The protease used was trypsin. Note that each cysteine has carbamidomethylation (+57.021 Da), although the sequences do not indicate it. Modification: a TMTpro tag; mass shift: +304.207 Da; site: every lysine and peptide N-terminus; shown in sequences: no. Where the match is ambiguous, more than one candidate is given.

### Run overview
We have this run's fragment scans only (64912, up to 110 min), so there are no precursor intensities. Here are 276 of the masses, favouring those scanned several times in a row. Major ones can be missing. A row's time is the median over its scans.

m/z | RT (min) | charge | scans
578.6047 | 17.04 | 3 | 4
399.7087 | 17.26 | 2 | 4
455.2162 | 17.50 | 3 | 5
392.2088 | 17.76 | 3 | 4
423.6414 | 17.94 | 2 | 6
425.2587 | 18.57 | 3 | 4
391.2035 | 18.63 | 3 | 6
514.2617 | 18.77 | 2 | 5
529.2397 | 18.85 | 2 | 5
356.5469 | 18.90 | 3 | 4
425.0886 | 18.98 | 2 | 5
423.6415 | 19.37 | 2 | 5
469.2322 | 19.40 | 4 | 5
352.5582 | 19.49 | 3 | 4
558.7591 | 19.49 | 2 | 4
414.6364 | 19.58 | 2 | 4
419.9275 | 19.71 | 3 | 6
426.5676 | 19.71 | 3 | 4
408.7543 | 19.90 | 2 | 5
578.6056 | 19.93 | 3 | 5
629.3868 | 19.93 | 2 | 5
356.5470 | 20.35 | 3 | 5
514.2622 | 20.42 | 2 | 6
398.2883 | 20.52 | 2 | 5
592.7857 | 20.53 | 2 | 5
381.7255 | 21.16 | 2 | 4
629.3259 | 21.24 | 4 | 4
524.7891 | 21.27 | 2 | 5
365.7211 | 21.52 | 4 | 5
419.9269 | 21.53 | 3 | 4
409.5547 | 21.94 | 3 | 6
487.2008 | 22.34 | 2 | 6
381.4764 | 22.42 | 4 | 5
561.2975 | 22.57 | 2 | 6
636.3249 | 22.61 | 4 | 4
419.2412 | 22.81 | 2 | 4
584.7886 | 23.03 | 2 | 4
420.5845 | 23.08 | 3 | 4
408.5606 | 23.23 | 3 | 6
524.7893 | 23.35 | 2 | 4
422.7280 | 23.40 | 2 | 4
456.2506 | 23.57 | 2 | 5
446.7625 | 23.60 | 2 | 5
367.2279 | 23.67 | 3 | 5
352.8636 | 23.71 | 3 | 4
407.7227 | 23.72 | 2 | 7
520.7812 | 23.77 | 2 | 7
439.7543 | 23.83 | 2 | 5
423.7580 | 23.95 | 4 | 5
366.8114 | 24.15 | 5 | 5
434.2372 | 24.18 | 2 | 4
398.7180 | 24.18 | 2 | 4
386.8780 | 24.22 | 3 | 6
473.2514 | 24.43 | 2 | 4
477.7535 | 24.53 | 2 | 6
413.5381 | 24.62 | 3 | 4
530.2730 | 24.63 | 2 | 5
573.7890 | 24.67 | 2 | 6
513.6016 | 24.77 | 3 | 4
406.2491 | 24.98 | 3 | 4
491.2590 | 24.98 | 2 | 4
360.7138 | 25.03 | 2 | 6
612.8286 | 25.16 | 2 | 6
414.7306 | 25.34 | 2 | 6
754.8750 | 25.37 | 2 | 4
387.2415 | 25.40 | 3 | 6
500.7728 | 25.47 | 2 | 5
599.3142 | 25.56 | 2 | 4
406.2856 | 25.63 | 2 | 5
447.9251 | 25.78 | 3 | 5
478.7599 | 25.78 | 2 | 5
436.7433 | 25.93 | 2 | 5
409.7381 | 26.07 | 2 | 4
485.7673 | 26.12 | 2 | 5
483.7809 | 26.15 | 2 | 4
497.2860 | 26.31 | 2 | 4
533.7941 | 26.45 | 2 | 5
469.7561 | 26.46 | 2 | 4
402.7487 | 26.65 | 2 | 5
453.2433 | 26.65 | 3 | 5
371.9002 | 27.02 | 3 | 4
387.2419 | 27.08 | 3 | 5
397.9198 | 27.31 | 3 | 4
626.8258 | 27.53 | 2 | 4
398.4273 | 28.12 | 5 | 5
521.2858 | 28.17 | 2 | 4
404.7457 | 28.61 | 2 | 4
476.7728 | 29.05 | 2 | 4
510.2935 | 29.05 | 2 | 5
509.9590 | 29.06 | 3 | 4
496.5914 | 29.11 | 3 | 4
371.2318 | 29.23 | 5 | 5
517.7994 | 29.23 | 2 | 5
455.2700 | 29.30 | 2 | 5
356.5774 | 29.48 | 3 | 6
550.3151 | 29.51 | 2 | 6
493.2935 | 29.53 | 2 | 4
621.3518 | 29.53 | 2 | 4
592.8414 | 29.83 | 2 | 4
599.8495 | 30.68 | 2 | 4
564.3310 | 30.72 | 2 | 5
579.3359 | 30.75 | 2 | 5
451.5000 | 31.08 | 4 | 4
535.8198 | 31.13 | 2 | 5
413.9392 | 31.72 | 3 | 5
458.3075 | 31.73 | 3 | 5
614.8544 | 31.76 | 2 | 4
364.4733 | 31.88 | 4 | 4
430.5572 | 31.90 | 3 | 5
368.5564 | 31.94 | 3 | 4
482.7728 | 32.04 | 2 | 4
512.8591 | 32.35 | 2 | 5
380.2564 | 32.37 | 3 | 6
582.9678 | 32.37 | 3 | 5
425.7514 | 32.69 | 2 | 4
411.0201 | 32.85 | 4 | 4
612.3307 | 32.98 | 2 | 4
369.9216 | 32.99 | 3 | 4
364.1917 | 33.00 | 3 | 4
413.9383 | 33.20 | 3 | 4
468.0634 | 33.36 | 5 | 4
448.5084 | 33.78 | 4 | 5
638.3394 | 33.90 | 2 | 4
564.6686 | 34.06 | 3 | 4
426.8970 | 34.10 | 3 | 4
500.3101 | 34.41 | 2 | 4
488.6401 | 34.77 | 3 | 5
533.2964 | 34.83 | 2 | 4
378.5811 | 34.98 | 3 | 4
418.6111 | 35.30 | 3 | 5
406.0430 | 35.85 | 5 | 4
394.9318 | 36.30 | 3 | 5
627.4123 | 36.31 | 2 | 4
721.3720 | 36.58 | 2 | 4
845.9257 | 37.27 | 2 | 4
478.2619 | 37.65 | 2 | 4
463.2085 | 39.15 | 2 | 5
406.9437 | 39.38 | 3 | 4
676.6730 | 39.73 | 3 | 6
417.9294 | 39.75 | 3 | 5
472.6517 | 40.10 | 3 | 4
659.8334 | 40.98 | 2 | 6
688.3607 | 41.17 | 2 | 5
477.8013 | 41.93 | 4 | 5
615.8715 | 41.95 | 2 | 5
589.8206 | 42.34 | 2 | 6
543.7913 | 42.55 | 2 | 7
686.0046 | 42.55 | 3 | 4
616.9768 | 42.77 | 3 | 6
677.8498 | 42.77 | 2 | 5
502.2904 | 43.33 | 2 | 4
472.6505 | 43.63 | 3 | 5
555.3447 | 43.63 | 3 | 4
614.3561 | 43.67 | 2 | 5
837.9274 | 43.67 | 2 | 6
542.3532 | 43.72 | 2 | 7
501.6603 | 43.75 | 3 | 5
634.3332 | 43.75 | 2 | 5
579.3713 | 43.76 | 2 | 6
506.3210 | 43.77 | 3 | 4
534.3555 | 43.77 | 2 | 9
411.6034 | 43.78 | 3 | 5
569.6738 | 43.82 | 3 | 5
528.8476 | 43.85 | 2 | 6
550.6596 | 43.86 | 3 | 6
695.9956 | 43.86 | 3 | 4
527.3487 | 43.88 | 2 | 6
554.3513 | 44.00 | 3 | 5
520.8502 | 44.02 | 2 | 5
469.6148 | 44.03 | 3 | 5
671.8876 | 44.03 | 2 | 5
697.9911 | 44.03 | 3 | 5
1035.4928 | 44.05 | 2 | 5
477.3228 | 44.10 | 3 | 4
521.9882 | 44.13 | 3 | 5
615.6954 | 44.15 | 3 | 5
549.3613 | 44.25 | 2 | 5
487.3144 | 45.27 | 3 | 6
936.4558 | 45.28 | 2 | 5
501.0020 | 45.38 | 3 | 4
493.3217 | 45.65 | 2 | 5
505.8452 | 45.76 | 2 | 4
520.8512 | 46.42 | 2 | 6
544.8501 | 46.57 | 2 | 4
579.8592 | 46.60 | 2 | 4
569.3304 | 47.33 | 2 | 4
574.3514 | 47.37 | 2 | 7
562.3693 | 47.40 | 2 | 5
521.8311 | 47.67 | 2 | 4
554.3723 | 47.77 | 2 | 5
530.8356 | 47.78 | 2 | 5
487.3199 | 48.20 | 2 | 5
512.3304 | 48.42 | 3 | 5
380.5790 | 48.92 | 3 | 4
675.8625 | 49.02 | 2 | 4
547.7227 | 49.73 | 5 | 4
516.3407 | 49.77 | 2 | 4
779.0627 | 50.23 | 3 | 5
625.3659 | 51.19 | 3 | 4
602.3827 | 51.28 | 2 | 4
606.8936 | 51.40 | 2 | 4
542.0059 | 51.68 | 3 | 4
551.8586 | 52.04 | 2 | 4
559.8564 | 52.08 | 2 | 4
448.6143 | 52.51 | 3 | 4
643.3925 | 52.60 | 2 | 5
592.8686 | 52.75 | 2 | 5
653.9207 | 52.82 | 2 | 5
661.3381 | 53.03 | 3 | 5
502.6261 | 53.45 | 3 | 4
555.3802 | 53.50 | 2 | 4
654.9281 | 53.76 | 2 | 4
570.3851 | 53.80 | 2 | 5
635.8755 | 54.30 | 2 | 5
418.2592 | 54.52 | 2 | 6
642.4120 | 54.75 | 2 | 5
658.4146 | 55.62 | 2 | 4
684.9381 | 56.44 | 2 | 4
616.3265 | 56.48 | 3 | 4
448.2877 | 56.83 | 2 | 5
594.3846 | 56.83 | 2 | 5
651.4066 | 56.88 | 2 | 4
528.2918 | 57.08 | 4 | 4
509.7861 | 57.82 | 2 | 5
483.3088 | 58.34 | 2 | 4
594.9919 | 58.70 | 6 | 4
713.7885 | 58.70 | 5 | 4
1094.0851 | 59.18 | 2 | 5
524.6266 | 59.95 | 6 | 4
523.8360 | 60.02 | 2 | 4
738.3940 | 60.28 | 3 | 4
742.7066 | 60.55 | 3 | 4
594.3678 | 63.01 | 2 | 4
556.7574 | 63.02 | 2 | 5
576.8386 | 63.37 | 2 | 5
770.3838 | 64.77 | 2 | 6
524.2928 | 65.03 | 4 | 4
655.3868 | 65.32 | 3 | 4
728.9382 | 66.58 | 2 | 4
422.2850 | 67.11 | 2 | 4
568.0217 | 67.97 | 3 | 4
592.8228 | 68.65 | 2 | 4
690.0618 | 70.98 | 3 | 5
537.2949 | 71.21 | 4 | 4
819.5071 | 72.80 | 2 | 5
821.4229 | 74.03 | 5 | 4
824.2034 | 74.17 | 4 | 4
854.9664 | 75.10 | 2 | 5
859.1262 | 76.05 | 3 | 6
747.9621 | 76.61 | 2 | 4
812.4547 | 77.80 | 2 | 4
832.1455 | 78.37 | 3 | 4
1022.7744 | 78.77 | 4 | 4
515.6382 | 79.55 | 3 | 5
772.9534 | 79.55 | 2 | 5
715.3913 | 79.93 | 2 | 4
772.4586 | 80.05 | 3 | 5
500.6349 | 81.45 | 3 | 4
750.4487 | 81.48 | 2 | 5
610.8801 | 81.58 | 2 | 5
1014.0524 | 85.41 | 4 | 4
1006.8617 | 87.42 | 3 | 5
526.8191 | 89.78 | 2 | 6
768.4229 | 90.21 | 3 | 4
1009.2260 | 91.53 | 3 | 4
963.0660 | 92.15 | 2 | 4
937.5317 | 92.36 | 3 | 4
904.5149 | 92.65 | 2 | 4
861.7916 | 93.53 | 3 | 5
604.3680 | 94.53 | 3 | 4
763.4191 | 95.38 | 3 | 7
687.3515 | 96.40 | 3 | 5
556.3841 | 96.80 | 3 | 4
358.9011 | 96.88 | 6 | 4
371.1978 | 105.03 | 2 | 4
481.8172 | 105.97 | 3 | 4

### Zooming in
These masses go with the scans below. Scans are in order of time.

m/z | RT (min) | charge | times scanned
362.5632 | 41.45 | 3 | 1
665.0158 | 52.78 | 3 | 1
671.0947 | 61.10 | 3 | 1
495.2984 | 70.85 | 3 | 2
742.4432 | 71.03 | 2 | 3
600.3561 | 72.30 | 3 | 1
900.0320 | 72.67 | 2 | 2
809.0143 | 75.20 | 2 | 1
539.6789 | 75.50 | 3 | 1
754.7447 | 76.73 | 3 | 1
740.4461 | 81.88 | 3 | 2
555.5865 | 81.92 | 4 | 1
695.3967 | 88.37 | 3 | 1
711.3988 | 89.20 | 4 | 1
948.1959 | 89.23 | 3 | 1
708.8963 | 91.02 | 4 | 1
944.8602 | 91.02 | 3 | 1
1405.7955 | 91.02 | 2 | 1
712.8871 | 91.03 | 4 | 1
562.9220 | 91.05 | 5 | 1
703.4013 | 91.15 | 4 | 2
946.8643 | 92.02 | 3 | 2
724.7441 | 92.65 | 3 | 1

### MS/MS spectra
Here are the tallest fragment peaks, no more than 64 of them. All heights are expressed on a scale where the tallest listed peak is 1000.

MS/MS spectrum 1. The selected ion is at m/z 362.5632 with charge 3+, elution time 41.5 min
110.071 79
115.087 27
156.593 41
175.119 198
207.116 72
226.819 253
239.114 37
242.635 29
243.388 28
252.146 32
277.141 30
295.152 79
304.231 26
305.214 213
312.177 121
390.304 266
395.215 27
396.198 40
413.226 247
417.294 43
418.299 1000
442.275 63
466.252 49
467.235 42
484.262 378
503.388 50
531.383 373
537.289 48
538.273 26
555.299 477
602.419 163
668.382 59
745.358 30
Ions assigned: 175.119 -> y1 +R, 312.177 -> y2 +H, 156.593 -> y2++, 413.226 -> y3 +T, 207.116 -> y3++, 484.262 -> y4 +A, 242.635 -> y4++, 555.299 -> y5 +A, 668.382 -> y6 +I, 418.299 -> b1 +L, 531.383 -> b2 +I, 602.419 -> b3 +A, 295.152 -> y2-NH3, 395.215 -> y3-H2O, 396.198 -> y3-NH3, 466.252 -> y4-H2O, 467.235 -> y4-NH3, 537.289 -> y5-H2O, 538.273 -> y5-NH3, 390.304 -> a1, 503.388 -> a2, 239.114 -> int. TH, 110.071 -> imm. H, 305.214 -> whole tag
Proposed sequence: LIAATHR
Match probability: 99%

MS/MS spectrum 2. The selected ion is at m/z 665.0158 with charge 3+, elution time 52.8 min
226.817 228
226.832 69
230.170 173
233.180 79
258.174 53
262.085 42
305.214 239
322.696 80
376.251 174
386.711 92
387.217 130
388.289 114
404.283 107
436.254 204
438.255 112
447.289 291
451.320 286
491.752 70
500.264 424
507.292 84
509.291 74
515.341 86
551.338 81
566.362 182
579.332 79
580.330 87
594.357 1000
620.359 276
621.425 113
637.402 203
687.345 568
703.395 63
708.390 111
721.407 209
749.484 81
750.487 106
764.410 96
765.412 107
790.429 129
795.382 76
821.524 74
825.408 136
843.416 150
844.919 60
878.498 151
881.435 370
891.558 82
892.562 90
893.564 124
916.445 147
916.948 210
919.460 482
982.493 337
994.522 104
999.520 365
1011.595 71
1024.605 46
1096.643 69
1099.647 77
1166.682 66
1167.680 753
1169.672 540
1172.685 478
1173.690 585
Ions assigned: 515.341 -> y4, 258.174 -> y4++, 322.696 -> y5++ +E, 387.217 -> y6++ +E, 999.520 -> y8 +PE, 500.264 -> y8++, 687.345 -> y11++ +TCI, 795.382 -> y13++ +TD, 404.283 -> b1 +V, 620.359 -> b3 +TD, 721.407 -> b4 +T, 881.435 -> b5 +C, 994.522 -> b6 +I, 982.493 -> y8-NH3, 491.752 -> y8-NH3++, 703.395 -> b4-H2O, 305.214 -> whole tag
Proposed sequence: VTDTCIPEEEAIRR
Match probability: 99%

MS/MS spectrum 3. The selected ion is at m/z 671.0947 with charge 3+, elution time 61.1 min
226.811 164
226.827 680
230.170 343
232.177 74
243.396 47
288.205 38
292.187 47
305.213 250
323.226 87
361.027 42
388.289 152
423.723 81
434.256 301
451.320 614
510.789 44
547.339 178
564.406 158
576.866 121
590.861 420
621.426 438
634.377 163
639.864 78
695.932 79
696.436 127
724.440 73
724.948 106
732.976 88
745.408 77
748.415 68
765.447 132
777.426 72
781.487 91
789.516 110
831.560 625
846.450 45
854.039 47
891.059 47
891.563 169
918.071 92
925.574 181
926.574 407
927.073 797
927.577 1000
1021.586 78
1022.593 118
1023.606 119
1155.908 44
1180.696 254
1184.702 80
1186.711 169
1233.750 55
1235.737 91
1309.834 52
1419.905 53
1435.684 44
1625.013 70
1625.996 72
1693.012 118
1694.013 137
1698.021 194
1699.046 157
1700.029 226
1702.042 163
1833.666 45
Ions assigned: 451.320 -> y1 +K, 564.406 -> y2 +I, 621.426 -> y3 +G, 831.560 -> y5 +PI, 732.976 -> y9++, 789.516 -> y10++ +L, 434.256 -> b1 +E, 547.339 -> b2 +L, 634.377 -> b3 +S, 748.415 -> b5 +GG, 590.861 -> b6++ +K, 695.932 -> b8++ +PI, 724.440 -> b9++ +G, 305.213 -> whole tag, 696.436 -> b8++ iso1, 724.948 -> b9++ iso1
Proposed sequence: ELSGGKPIGIK
Match probability: 99%

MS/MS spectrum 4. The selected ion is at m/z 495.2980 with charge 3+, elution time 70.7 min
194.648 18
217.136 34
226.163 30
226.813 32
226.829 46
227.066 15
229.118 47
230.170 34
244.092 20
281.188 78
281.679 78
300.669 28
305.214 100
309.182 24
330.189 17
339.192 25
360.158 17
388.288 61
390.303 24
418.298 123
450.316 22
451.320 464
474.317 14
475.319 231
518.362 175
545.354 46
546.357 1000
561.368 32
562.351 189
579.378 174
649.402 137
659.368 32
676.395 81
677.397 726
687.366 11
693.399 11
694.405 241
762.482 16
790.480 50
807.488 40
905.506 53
Ions assigned: 451.320 -> y1 +K, 226.163 -> y1++, 579.378 -> y2 +Q, 694.405 -> y3 +D, 807.488 -> y4 +L, 418.298 -> b1 +L, 475.319 -> b2 +G, 546.357 -> b3 +A, 677.397 -> b4 +M, 790.480 -> b5 +L, 905.506 -> b6 +D, 561.368 -> y2-H2O, 562.351 -> y2-NH3, 281.679 -> y2-NH3++, 676.395 -> y3-H2O, 339.192 -> y3-NH3++, 390.303 -> a1, 518.362 -> a3, 649.402 -> a4, 762.482 -> a5, 229.118 -> int. LD, 244.092 -> int. DQ, 360.158 -> int. MLD, 305.214 -> whole tag
Proposed sequence: LGAMLDQK
Match probability: 99%

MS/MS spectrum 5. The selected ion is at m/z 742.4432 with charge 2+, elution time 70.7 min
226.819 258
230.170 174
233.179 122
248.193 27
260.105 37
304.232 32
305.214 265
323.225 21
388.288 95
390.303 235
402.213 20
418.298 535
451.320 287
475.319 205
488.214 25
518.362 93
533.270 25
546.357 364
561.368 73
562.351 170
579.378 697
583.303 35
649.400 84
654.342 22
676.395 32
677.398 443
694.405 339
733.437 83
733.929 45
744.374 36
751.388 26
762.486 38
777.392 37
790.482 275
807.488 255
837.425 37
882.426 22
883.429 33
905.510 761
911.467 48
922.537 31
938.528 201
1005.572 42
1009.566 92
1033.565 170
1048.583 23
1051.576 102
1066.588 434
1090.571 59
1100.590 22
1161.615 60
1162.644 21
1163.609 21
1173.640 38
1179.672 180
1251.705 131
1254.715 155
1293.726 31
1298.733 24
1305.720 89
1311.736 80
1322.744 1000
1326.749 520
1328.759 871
The same neutral mass as scan 4, at another charge and at about the same time. Recurring here: scan 4's b3, b4, b5, b6, y1, y2, y3 and y4.
Ions assigned: 451.320 -> y1 +K, 579.378 -> y2 +Q, 694.405 -> y3 +D, 807.488 -> y4 +L, 938.528 -> y5 +M, 1009.566 -> y6 +A, 1066.588 -> y7 +G, 418.298 -> b1 +L, 475.319 -> b2 +G, 546.357 -> b3 +A, 677.398 -> b4 +M, 790.482 -> b5 +L, 905.510 -> b6 +D, 1033.565 -> b7 +Q, 561.368 -> y2-H2O, 562.351 -> y2-NH3, 676.395 -> y3-H2O, 1048.583 -> y7-H2O, 390.303 -> a1, 518.362 -> a3, 649.400 -> a4, 762.486 -> a5, 1005.572 -> a7, 733.437 -> precursor-H2O++, 733.929 -> precursor-NH3++, 260.105 -> int. GAM, 488.214 -> int. MLDQ, 305.214 -> whole tag
Proposed sequence: LGAMLDQK
Match probability: 99%

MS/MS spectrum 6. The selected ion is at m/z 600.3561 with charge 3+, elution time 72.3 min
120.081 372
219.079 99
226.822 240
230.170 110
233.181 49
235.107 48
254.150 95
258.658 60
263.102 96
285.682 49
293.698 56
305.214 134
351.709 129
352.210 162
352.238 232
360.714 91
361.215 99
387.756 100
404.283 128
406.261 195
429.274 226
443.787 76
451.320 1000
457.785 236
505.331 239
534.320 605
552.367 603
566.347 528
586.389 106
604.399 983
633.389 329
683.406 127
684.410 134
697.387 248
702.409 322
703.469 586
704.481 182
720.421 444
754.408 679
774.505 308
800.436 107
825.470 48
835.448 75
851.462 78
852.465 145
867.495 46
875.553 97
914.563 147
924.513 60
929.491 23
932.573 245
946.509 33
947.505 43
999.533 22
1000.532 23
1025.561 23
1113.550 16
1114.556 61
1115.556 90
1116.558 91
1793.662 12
Ions assigned: 451.320 -> y1 +K, 566.347 -> y2 +D, 697.387 -> y3 +M, 754.408 -> y4 +G, 867.495 -> y5 +I, 924.513 -> y6 +G, 1025.561 -> y7 +T, 404.283 -> b1 +V, 505.331 -> b2 +T, 604.399 -> b3 +V, 703.469 -> b4 +V, 774.505 -> b5 +A, 875.553 -> b6 +T, 932.573 -> b7 +G, 586.389 -> b3-H2O, 914.563 -> b7-H2O, 305.214 -> whole tag
Proposed sequence: VTVVATGIGMDK
Match probability: 99%
Likely co-fragmented peptide: TQVSMFDMTK/3 at m/z 599.32, with 534.320 -> b2, 552.367 -> y2, 633.389 -> b3, 683.406 -> y3, 720.421 -> b4, 851.462 -> b5, 1113.550 -> b7

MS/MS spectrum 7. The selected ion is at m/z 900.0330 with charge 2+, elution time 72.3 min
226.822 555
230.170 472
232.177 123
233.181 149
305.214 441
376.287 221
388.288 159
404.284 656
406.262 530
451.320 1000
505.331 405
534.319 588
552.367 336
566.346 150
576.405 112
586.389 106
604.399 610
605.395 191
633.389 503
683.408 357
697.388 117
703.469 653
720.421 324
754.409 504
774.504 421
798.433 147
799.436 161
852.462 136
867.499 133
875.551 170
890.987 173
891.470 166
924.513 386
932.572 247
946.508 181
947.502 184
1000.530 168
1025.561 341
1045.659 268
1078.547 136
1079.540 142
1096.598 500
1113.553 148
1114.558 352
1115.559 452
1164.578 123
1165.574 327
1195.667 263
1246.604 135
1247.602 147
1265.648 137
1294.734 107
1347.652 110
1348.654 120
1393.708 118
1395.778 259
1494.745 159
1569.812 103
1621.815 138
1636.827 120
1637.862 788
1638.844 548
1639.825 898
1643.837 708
Same neutral mass as scan 6, at another charge and at about the same time. Recurring here: that scan's b7, y1, y2, y3, y4, y5, y6 and y7.
Ions assigned: 451.320 -> y1 +K, 566.346 -> y2 +D, 697.388 -> y3 +M, 754.409 -> y4 +G, 867.499 -> y5 +I, 924.513 -> y6 +G, 1025.561 -> y7 +T, 1096.598 -> y8 +A, 1195.667 -> y9 +V, 1294.734 -> y10 +V, 1395.778 -> y11 +T, 404.284 -> b1 +V, 505.331 -> b2 +T, 604.399 -> b3 +V, 703.469 -> b4 +V, 774.504 -> b5 +A, 875.551 -> b6 +T, 932.572 -> b7 +G, 1045.659 -> b8 +I, 586.389 -> b3-H2O, 376.287 -> a1, 576.405 -> a3, 305.214 -> whole tag
Proposed sequence: VTVVATGIGMDK
Match probability: 99%
Likely co-fragmented peptide: TQVSMFDMTK/2 at m/z 898.48, with 534.319 -> b2, 552.367 -> y2, 633.389 -> b3, 683.408 -> y3, 720.421 -> b4, 798.433 -> y4, 1113.553 -> b7

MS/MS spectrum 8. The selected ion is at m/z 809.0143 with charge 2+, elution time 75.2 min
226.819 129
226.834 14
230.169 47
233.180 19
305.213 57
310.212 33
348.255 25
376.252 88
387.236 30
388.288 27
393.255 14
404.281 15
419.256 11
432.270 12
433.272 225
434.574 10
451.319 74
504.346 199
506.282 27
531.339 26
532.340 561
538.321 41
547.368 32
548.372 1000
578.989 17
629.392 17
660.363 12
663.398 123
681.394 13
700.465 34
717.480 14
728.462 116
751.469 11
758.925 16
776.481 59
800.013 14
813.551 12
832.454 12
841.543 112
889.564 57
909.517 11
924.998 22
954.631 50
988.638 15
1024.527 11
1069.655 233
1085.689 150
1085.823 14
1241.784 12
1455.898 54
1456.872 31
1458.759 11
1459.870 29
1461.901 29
Ions assigned: 451.319 -> y1 +K, 548.372 -> y2 +P, 663.398 -> y3 +D, 776.481 -> y4 +I, 889.564 -> y5 +L, 988.638 -> y6 +V, 1085.689 -> y7 +P, 1241.784 -> y9 +GV, 376.252 -> b1 +A, 433.272 -> b2 +G, 532.340 -> b3 +V, 629.392 -> b4 +P, 728.462 -> b5 +V, 841.543 -> b6 +L, 954.631 -> b7 +I, 1069.655 -> b8 +D, 348.255 -> a1, 504.346 -> a3, 700.465 -> a5, 813.551 -> a6, 800.013 -> precursor-H2O++, 310.212 -> int. PVL, 538.321 -> int. PVLID, 305.213 -> whole tag
Proposed sequence: AGVPVLIDPK
Match probability: 99%

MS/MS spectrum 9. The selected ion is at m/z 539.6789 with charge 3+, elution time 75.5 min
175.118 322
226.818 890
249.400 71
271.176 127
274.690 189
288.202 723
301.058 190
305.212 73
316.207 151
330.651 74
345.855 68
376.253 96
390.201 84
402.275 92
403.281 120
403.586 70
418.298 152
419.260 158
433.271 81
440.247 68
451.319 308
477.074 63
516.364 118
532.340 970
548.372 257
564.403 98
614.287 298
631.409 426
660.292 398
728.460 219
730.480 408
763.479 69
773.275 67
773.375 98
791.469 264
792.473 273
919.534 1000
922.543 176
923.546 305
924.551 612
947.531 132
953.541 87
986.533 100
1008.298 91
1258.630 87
The same neutral mass as scan 8, at another charge and at about the same time. The peaks in common include scan 8's b1, b2, b3, b5, y1 and y2.
Ions assigned: 451.319 -> y1 +K, 548.372 -> y2 +P, 274.690 -> y2++, 376.253 -> b1 +A, 433.271 -> b2 +G, 532.340 -> b3 +V, 728.460 -> b5 +PV, 305.212 -> whole tag
Proposed sequence: AGVPVLIDPK
Match probability: 65%
Alternative assignments: AGVVPLIDPK 30%
These differ by one swap of neighbours.

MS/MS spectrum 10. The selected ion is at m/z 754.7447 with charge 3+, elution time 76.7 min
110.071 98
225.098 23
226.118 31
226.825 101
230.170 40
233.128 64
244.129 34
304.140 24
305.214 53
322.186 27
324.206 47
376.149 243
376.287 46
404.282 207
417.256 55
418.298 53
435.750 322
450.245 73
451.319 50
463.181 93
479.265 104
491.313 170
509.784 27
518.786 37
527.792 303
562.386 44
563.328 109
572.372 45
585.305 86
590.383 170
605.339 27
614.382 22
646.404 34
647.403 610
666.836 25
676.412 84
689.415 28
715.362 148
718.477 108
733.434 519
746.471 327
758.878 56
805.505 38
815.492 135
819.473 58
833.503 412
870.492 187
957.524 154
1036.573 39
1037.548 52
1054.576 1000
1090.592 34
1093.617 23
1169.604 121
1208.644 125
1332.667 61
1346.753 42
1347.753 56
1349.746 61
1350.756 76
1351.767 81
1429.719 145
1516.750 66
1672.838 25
Ions assigned: 322.186 -> y2 +FR, 450.245 -> y3 +Q, 563.328 -> y4 +I, 676.412 -> y5 +L, 733.434 -> y6 +G, 870.492 -> y7 +H, 435.750 -> y7++, 957.524 -> y8 +S, 479.265 -> y8++, 1054.576 -> y9 +P, 527.792 -> y9++, 1169.604 -> y10 +D, 585.305 -> y10++, 1332.667 -> y11 +Y, 666.836 -> y11++, 1429.719 -> y12 +P, 715.362 -> y12++, 1516.750 -> y13 +S, 758.878 -> y13++, 1672.838 -> y15 +GV, 404.282 -> b1 +V, 491.313 -> b2 +S, 590.383 -> b3 +V, 647.403 -> b4 +G, 746.471 -> b5 +V, 833.503 -> b6 +S, 1093.617 -> b8 +PY, 1208.644 -> b9 +D, 1036.573 -> y9-H2O, 1037.548 -> y9-NH3, 518.786 -> y9-H2O++, 572.372 -> b3-H2O, 815.492 -> b6-H2O, 376.287 -> a1, 562.386 -> a3, 718.477 -> a5, 805.505 -> a6, 225.098 -> int. SH, 226.118 -> int. SVG-H2O, 244.129 -> int. SVG, 376.149 -> int. PYD, 463.181 -> int. SPYD, 605.339 -> int. PSHGLI, 110.071 -> imm. H, 305.214 -> whole tag
Proposed sequence: VSVGVSPYDPSHGLIQFR
Match probability: 99%

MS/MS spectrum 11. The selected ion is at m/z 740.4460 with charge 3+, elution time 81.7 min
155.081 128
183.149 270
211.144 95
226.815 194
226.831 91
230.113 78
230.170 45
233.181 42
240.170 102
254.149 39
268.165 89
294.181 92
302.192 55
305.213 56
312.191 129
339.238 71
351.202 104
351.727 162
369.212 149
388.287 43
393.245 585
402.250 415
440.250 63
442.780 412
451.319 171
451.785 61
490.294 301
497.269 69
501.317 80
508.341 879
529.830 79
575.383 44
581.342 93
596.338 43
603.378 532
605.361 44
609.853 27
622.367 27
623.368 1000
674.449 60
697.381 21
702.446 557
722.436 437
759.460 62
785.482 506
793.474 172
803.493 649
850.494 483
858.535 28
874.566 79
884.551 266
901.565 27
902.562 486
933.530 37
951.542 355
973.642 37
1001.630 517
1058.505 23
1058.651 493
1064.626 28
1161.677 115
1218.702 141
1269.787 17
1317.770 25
Ions assigned: 451.319 -> y1 +K, 508.341 -> y2 +G, 623.368 -> y3 +D, 312.191 -> y3++, 722.436 -> y4 +V, 793.474 -> y5 +A, 850.494 -> y6 +G, 951.542 -> y7 +T, 1064.626 -> y8 +I, 1161.677 -> y9 +P, 581.342 -> y9++, 1218.702 -> y10 +G, 609.853 -> y10++, 1317.770 -> y11 +V, 490.294 -> b2 +GQ, 603.378 -> b3 +L, 702.446 -> b4 +V, 803.493 -> b5 +T, 902.562 -> b6 +V, 1001.630 -> b7 +V, 1058.651 -> b8 +G, 605.361 -> y3-H2O, 933.530 -> y7-H2O, 785.482 -> b5-H2O, 884.551 -> b6-H2O, 575.383 -> a3, 674.449 -> a4, 874.566 -> a6, 973.642 -> a7, 155.081 -> int. GP, 183.149 -> int. PI-CO, 211.144 -> int. PI, 230.113 -> int. TGA, 254.149 -> int. VGP, 268.165 -> int. GPI, 369.212 -> int. GPIT, 440.250 -> int. PITGA, 305.213 -> whole tag
Proposed sequence: GQLVTVVGPITGAVDGK
Match probability: 99%

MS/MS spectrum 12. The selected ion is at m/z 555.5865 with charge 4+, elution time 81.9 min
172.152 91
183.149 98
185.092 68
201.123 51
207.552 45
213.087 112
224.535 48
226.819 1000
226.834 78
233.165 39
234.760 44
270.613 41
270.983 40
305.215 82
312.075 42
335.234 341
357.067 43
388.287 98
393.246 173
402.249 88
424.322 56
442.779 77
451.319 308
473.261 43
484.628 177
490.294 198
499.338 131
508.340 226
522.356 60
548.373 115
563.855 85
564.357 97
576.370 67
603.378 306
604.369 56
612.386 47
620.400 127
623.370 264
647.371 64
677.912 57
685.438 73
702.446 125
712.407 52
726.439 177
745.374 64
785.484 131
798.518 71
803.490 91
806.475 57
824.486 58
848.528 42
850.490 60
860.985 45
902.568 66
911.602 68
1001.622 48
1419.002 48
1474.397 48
Same neutral mass as scan 11, at another charge and at about the same time. Recurring here: scan 11's b4, b5, b6, b7, y1, y2, y3 and y6.
Ions assigned: 451.319 -> y1 +K, 508.340 -> y2 +G, 623.370 -> y3 +D, 850.490 -> y6 +GAV, 490.294 -> b2 +GQ, 603.378 -> b3 +L, 702.446 -> b4 +V, 803.490 -> b5 +T, 902.568 -> b6 +V, 1001.622 -> b7 +V, 473.261 -> b2-NH3, 785.484 -> b5-H2O, 305.215 -> whole tag
Proposed sequence: GQLVTVVGPITGAVDGK
Match probability: 99%

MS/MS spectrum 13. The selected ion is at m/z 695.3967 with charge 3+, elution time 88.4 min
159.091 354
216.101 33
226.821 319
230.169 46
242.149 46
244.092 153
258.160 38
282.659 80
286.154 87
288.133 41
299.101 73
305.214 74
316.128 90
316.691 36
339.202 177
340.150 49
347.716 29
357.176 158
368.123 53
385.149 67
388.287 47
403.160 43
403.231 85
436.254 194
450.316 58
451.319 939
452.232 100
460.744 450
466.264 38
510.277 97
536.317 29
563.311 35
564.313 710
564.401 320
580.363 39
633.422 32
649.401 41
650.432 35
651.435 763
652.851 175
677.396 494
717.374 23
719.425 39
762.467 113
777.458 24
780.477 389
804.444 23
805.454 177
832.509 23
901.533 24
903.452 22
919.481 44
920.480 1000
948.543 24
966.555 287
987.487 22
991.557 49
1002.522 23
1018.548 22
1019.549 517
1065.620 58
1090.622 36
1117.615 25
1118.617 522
Ions assigned: 451.319 -> y1 +K, 564.401 -> y2 +L, 651.435 -> y3 +S, 780.477 -> y4 +E, 966.555 -> y5 +W, 1065.620 -> y6 +V, 436.254 -> b1 +M, 564.313 -> b2 +Q, 677.396 -> b3 +L, 805.454 -> b4 +Q, 920.480 -> b5 +D, 1019.549 -> b6 +V, 1118.617 -> b7 +V, 633.422 -> y3-H2O, 762.467 -> y4-H2O, 948.543 -> y5-H2O, 903.452 -> b5-NH3, 1002.522 -> b6-NH3, 536.317 -> a2, 649.401 -> a3, 777.458 -> a4, 991.557 -> a6, 1090.622 -> a7, 242.149 -> int. QL, 244.092 -> int. QD, 258.160 -> int. VW-CO, 286.154 -> int. VW, 288.133 -> int. WE-CO, 316.128 -> int. WE, 357.176 -> int. LQD, 385.149 -> int. WES-H2O, 403.160 -> int. WES, 159.091 -> imm. W, 305.214 -> whole tag
Proposed sequence: MQLQDVVWESLK
Match probability: 99%

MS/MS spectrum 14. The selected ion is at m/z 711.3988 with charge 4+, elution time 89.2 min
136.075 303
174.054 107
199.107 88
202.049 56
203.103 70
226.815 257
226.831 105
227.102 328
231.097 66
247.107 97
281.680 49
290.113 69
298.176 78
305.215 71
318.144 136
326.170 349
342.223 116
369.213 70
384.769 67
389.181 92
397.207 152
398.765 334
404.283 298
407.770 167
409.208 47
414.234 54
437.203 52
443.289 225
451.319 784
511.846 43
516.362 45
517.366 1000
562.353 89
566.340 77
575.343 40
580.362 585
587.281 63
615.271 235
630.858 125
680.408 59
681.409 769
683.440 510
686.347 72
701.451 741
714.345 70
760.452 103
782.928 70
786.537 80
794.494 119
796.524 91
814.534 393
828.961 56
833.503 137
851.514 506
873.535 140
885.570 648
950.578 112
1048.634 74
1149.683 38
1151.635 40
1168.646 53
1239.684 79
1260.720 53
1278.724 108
Ions assigned: 451.319 -> y1 +K, 580.362 -> y2 +E, 681.409 -> y3 +T, 794.494 -> y4 +L, 851.514 -> y5 +G, 950.578 -> y6 +V, 1168.646 -> y7 +W[Dioxidation], 1239.684 -> y8 +A, 782.928 -> y11++ +PEV, 404.283 -> b1 +V, 517.366 -> b2 +I, 701.451 -> b4 +PS, 814.534 -> b5 +I, 885.570 -> b6 +A, 1048.634 -> b7 +Y, 1149.683 -> b8 +T, 1278.724 -> b9 +E, 562.353 -> y2-H2O, 281.680 -> y2-H2O++, 833.503 -> y5-H2O, 683.440 -> b4-H2O, 796.524 -> b5-H2O, 1260.720 -> b9-H2O, 786.537 -> a5, 199.107 -> int. EP-CO, 203.103 -> int. TE-CO, 227.102 -> int. EP, 231.097 -> int. TE, 290.113 -> int. AW[Dioxidation], 298.176 -> int. IPS, 318.144 -> int. W[Dioxidation]V, 326.170 -> int. PEV, 369.213 -> int. PSIA, 389.181 -> int. VAW[Dioxidation], 397.207 -> int. PEVA, 615.271 -> int. PEVAW[Dioxidation], 714.345 -> int. PEVAW[Dioxidation]V, 136.075 -> imm. Y, 305.215 -> whole tag
Proposed sequence: VIPSIAYTEPEVAW[Dioxidation]VGLTEK
Match probability: 90%

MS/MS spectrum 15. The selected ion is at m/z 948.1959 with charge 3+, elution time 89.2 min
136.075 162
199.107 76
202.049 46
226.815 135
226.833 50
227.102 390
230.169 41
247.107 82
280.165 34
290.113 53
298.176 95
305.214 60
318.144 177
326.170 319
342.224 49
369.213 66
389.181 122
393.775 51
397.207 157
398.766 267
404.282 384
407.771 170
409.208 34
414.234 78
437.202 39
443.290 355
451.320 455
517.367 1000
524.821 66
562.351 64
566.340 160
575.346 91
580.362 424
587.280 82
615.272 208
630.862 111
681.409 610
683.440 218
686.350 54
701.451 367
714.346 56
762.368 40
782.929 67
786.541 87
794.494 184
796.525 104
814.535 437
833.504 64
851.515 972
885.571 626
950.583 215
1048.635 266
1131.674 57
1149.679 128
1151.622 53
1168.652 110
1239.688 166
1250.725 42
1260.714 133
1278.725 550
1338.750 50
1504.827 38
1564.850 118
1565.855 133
Same neutral mass as scan 14, in a different charge state and at about the same time. Recurring here: that scan's y2, y3, y4, y5, y6, y7, y8 and y11++.
Ions assigned: 451.320 -> y1 +K, 580.362 -> y2 +E, 681.409 -> y3 +T, 794.494 -> y4 +L, 851.515 -> y5 +G, 950.583 -> y6 +V, 1168.652 -> y7 +W[Dioxidation], 1239.688 -> y8 +A, 1338.750 -> y9 +V, 1564.850 -> y11 +PE, 782.929 -> y11++, 404.282 -> b1 +V, 517.367 -> b2 +I, 701.451 -> b4 +PS, 814.535 -> b5 +I, 885.571 -> b6 +A, 1048.635 -> b7 +Y, 1149.679 -> b8 +T, 1278.725 -> b9 +E, 1504.827 -> b11 +PE, 562.351 -> y2-H2O, 833.504 -> y5-H2O, 1151.622 -> y7-NH3, 683.440 -> b4-H2O, 796.525 -> b5-H2O, 1131.674 -> b8-H2O, 1260.714 -> b9-H2O, 786.541 -> a5, 1250.725 -> a9, 199.107 -> int. EP-CO, 227.102 -> int. EP, 280.165 -> int. IPS-H2O, 290.113 -> int. AW[Dioxidation], 298.176 -> int. IPS, 318.144 -> int. W[Dioxidation]V, 326.170 -> int. PEV, 369.213 -> int. PSIA, 389.181 -> int. VAW[Dioxidation], 397.207 -> int. PEVA, 615.272 -> int. PEVAW[Dioxidation], 714.346 -> int. PEVAW[Dioxidation]V, 136.075 -> imm. Y, 305.214 -> whole tag, 1565.855 -> y11 iso1
Proposed sequence: VIPSIAYTEPEVAW[Dioxidation]VGLTEK
Match probability: 90%

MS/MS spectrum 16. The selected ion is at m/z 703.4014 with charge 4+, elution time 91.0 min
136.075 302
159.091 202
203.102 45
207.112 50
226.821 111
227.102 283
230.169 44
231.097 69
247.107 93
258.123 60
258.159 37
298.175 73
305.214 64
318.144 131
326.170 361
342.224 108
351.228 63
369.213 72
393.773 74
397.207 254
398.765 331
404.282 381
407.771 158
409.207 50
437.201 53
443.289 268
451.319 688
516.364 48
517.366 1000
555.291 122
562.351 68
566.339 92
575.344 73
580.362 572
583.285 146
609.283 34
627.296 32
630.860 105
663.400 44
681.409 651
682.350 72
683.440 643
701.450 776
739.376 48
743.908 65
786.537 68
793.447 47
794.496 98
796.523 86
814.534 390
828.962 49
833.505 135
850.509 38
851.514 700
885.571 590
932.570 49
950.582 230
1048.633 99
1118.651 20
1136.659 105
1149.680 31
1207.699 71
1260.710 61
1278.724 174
Against scan 15, the neutral mass is about 31.99 Da lighter. Recurring here: that scan's b8, b9, y1, y2, y3, y4, y5 and y6. Shifted by that mass: that scan's y7 to 1136.659, y8 to 1207.699.
Ions assigned: 451.319 -> y1 +K, 580.362 -> y2 +E, 681.409 -> y3 +T, 794.496 -> y4 +L, 851.514 -> y5 +G, 950.582 -> y6 +V, 1136.659 -> y7 +W, 1207.699 -> y8 +A, 404.282 -> b1 +V, 517.366 -> b2 +I, 701.450 -> b4 +PS, 814.534 -> b5 +I, 885.571 -> b6 +A, 1048.633 -> b7 +Y, 1149.680 -> b8 +T, 1278.724 -> b9 +E, 562.351 -> y2-H2O, 663.400 -> y3-H2O, 833.505 -> y5-H2O, 932.570 -> y6-H2O, 1118.651 -> y7-H2O, 683.440 -> b4-H2O, 796.523 -> b5-H2O, 1260.710 -> b9-H2O, 786.537 -> a5, 203.102 -> int. TE-CO, 227.102 -> int. EP, 231.097 -> int. TE, 258.123 -> int. AW, 298.175 -> int. IPS, 326.170 -> int. PEV, 369.213 -> int. PSIA, 397.207 -> int. PEVA, 583.285 -> int. PEVAW, 682.350 -> int. PEVAWV, 136.075 -> imm. Y, 159.091 -> imm. W, 305.214 -> whole tag
Proposed sequence: VIPSIAYTEPEVAWVGLTEK
Match probability: 99%

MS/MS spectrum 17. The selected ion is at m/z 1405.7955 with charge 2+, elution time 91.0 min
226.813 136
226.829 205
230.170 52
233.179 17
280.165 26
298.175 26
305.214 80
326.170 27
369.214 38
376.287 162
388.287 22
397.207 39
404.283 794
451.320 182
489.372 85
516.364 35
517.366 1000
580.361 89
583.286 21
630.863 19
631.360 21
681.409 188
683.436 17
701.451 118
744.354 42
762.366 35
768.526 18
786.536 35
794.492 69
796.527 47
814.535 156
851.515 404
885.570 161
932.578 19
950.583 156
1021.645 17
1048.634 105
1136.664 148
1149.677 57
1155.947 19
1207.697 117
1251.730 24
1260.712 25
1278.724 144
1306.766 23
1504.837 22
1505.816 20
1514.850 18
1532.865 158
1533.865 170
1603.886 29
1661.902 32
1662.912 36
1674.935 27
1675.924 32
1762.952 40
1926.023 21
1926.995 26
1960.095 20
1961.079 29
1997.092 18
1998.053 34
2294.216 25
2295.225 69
The same neutral mass as scan 16, in a different charge state and at about the same time. The peaks in common include that scan's y1, y2, y3, y4, y5, y6, y7 and y8.
Ions assigned: 451.320 -> y1 +K, 580.361 -> y2 +E, 681.409 -> y3 +T, 794.492 -> y4 +L, 851.515 -> y5 +G, 950.583 -> y6 +V, 1136.664 -> y7 +W, 1207.697 -> y8 +A, 1306.766 -> y9 +V, 1532.865 -> y11 +PE, 1661.902 -> y12 +E, 1762.952 -> y13 +T, 1926.023 -> y14 +Y, 2294.216 -> y18, 404.283 -> b1 +V, 517.366 -> b2 +I, 701.451 -> b4 +PS, 814.535 -> b5 +I, 885.570 -> b6 +A, 1048.634 -> b7 +Y, 1149.677 -> b8 +T, 1278.724 -> b9 +E, 1603.886 -> b12 +PEV, 1674.935 -> b13 +A, 932.578 -> y6-H2O, 1514.850 -> y11-H2O, 683.436 -> b4-H2O, 796.527 -> b5-H2O, 1260.712 -> b9-H2O, 376.287 -> a1, 489.372 -> a2, 786.536 -> a5, 280.165 -> int. IPS-H2O, 298.175 -> int. IPS, 326.170 -> int. PEV, 369.214 -> int. PSIA, 397.207 -> int. PEVA, 583.286 -> int. PEVAW, 305.214 -> whole tag, 1533.865 -> y11 iso1, 1662.912 -> y12 iso1, 1675.924 -> b13 iso1
Proposed sequence: VIPSIAYTEPEVAWVGLTEK
Match probability: 99%

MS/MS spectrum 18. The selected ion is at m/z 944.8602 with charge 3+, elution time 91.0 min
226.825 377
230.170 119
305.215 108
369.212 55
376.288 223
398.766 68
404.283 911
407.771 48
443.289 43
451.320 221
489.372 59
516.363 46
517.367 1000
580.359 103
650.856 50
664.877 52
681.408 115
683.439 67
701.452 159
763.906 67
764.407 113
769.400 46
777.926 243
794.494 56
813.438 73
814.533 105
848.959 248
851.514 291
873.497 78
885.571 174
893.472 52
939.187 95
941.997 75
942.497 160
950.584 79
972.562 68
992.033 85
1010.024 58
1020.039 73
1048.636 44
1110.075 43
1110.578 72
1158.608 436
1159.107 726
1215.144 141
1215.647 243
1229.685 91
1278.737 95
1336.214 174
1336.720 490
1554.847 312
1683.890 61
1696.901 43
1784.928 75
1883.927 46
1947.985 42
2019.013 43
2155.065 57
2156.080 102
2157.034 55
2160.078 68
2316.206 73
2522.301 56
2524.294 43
Ions assigned: no assignments
Proposed sequence: none found

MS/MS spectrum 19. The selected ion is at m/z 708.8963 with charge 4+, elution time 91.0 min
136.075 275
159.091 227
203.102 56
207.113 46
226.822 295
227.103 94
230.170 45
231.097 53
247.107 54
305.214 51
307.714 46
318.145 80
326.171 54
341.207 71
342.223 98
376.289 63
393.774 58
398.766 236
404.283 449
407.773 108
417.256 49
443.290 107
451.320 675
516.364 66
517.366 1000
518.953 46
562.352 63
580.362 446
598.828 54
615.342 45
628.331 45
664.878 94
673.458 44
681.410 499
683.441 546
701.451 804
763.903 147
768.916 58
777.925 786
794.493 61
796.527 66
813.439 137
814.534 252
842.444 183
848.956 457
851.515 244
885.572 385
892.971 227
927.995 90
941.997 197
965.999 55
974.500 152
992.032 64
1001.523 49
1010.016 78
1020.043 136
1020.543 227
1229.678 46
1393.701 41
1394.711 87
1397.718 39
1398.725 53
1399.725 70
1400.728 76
Ions assigned: no assignments
Proposed sequence: not identified

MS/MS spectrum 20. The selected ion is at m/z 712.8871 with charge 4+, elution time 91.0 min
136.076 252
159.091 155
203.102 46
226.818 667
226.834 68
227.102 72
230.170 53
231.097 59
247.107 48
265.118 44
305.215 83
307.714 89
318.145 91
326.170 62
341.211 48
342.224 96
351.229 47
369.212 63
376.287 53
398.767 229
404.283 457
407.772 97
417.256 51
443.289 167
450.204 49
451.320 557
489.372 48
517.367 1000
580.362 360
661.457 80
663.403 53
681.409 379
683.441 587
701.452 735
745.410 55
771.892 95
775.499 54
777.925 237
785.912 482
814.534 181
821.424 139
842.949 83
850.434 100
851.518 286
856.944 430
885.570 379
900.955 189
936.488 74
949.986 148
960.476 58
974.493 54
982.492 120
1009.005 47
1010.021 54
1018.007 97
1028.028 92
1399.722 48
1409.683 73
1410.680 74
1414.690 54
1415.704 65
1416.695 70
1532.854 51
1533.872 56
Against scan 16, the neutral mass is about 37.94 Da heavier. Recurring here: that scan's b2, b4, b5, b6, y1, y2, y3 and y5.
Ions assigned: 451.320 -> y1 +K, 580.362 -> y2 +E, 681.409 -> y3 +T, 341.211 -> y3++, 851.518 -> y5 +GL, 785.912 -> y11++, 850.434 -> y12++ +E, 900.955 -> y13++ +T, 982.492 -> y14++ +Y, 1018.007 -> y15++ +A, 404.283 -> b1 +V, 517.367 -> b2 +I, 701.452 -> b4 +PS, 814.534 -> b5 +I, 885.570 -> b6 +A, 663.403 -> y3-H2O, 417.256 -> y5-H2O++, 1009.005 -> y15-H2O++, 683.441 -> b4-H2O, 376.287 -> a1, 489.372 -> a2, 203.102 -> int. TE-CO, 227.102 -> int. EP, 231.097 -> int. TE, 247.107 -> int. YT-H2O, 265.118 -> int. YT, 369.212 -> int. PSIA, 136.076 -> imm. Y, 159.091 -> imm. W, 305.215 -> whole tag
Proposed sequence: VIPSIAYTEPEVAWVGLTEK with a calcium ion in place of two protons (+37.947 Da); the site is not settled
Match probability: 90%

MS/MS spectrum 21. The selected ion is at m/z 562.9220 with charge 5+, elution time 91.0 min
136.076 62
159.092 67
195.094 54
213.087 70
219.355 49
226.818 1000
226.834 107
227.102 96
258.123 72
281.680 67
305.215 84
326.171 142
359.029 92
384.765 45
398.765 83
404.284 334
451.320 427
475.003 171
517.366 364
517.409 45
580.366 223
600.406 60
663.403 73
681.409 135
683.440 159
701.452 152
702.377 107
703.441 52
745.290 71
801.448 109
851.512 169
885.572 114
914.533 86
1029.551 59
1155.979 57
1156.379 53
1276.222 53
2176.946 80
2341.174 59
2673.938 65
The same neutral mass as scan 17, in a different charge state and at about the same time. Shared peaks include that scan's b1, b2, b4, b6, y1, y2, y3 and y5.
Ions assigned: 451.320 -> y1 +K, 580.366 -> y2 +E, 681.409 -> y3 +T, 851.512 -> y5 +GL, 404.284 -> b1 +V, 517.366 -> b2 +I, 701.452 -> b4 +PS, 885.572 -> b6 +IA, 281.680 -> y2-H2O++, 663.403 -> y3-H2O, 683.440 -> b4-H2O, 227.102 -> int. EP, 258.123 -> int. AW, 326.171 -> int. PEV, 136.076 -> imm. Y, 159.092 -> imm. W, 305.215 -> whole tag
Proposed sequence: VIPSIAYTEPEVAWVGLTEK
Match probability: 90%

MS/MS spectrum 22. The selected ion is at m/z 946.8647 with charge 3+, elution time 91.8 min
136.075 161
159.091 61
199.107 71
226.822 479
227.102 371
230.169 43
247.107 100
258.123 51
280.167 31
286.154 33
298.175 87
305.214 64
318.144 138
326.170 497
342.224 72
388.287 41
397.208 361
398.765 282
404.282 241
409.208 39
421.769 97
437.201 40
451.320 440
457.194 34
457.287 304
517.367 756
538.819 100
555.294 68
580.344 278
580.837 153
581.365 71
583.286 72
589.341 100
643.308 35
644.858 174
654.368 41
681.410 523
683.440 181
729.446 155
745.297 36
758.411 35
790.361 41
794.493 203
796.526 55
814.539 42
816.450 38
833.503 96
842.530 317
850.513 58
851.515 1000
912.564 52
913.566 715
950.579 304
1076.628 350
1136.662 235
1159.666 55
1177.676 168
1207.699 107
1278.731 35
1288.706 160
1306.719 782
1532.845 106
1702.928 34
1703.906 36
Compared with scan 16, this peptide measures about 28.00 Da heavier. Shared peaks include that scan's b2, y1, y3, y4, y5, y6, y7 and y8. Moved by the same mass: that scan's b4 to 729.446, b5 to 842.530, b6 to 913.566, b7 to 1076.628, b8 to 1177.676.
Ions assigned: 451.320 -> y1 +K, 681.410 -> y3 +TE, 794.493 -> y4 +L, 851.515 -> y5 +G, 950.579 -> y6 +V, 1136.662 -> y7 +W, 1207.699 -> y8 +A, 404.282 -> b1 +V, 517.367 -> b2 +I, 729.446 -> b4 +PS[Formyl], 842.530 -> b5 +I, 913.566 -> b6 +A, 1076.628 -> b7 +Y, 1177.676 -> b8 +T, 1306.719 -> b9 +E, 1702.928 -> b13, 833.503 -> y5-H2O, 1159.666 -> b8-H2O, 1288.706 -> b9-H2O, 814.539 -> a5, 1278.731 -> a9, 199.107 -> int. EP-CO, 227.102 -> int. EP, 258.123 -> int. AW, 286.154 -> int. WV, 326.170 -> int. IPS[Formyl], 397.208 -> int. PS[Formyl]IA, 457.194 -> int. TEPE, 583.286 -> int. PEVAW, 136.075 -> imm. Y, 159.091 -> imm. W, 305.214 -> whole tag
Proposed sequence: VIPS[Formyl]IAYTEPEVAWVGLTEK
Match probability: 85%

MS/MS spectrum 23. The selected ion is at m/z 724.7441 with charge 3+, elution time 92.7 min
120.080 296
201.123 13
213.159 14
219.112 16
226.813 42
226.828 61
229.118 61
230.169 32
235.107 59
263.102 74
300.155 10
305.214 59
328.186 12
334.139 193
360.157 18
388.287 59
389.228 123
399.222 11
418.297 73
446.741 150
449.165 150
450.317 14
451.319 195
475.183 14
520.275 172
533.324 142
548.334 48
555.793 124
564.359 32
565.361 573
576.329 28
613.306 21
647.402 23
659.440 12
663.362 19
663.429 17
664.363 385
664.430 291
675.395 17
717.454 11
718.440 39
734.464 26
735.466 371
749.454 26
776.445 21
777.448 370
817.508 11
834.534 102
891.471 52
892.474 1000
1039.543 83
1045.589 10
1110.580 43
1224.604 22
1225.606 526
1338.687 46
Ions assigned: 451.319 -> y1 +K, 565.361 -> y2 +N, 664.430 -> y3 +V, 735.466 -> y4 +A, 834.534 -> y5 +V, 418.297 -> b1 +I, 533.324 -> b2 +D, 664.363 -> b3 +M, 777.448 -> b4 +I, 892.474 -> b5 +D, 1039.543 -> b6 +F, 1110.580 -> b7 +A, 1225.606 -> b8 +D, 1338.687 -> b9 +L, 548.334 -> y2-NH3, 647.402 -> y3-NH3, 717.454 -> y4-H2O, 718.440 -> y4-NH3, 817.508 -> y5-NH3, 749.454 -> a4, 201.123 -> int. ID-CO, 213.159 -> int. LV, 219.112 -> int. FA, 229.118 -> int. ID, 235.107 -> int. DF-CO, 263.102 -> int. DF, 300.155 -> int. ADL, 328.186 -> int. DLV, 334.139 -> int. DFA, 360.157 -> int. DMI, 399.222 -> int. ADLV, 449.165 -> int. DFAD, 475.183 -> int. DMID, 120.080 -> imm. F, 305.214 -> whole tag
Proposed sequence: IDMIDFADLVAVNK
Match probability: 99%

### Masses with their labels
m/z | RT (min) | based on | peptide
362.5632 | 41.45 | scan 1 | LIAATHR
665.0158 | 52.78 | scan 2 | VTDTCIPEEEAIRR
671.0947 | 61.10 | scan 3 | ELSGGKPIGIK
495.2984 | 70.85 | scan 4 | LGAMLDQK
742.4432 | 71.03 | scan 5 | LGAMLDQK
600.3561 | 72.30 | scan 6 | VTVVATGIGMDK
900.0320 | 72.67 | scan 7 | VTVVATGIGMDK
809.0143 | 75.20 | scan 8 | AGVPVLIDPK
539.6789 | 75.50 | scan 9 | AGVPVLIDPK (uncertain)
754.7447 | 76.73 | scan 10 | VSVGVSPYDPSHGLIQFR
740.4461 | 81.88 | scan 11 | GQLVTVVGPITGAVDGK
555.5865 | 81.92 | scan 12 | GQLVTVVGPITGAVDGK
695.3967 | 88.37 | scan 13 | MQLQDVVWESLK
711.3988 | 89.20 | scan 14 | VIPSIAYTEPEVAW[Dioxidation]VGLTEK
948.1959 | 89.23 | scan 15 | VIPSIAYTEPEVAW[Dioxidation]VGLTEK
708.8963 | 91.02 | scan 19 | no label
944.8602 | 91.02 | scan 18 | no label
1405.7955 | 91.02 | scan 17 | VIPSIAYTEPEVAWVGLTEK
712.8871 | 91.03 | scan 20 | VIPSIAYTEPEVAWVGLTEK + a calcium ion in place of two protons (+37.947 Da) (site open)
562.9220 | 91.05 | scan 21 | VIPSIAYTEPEVAWVGLTEK
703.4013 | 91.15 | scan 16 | VIPSIAYTEPEVAWVGLTEK
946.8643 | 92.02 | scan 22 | VIPS[Formyl]IAYTEPEVAWVGLTEK
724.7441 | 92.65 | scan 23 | IDMIDFADLVAVNK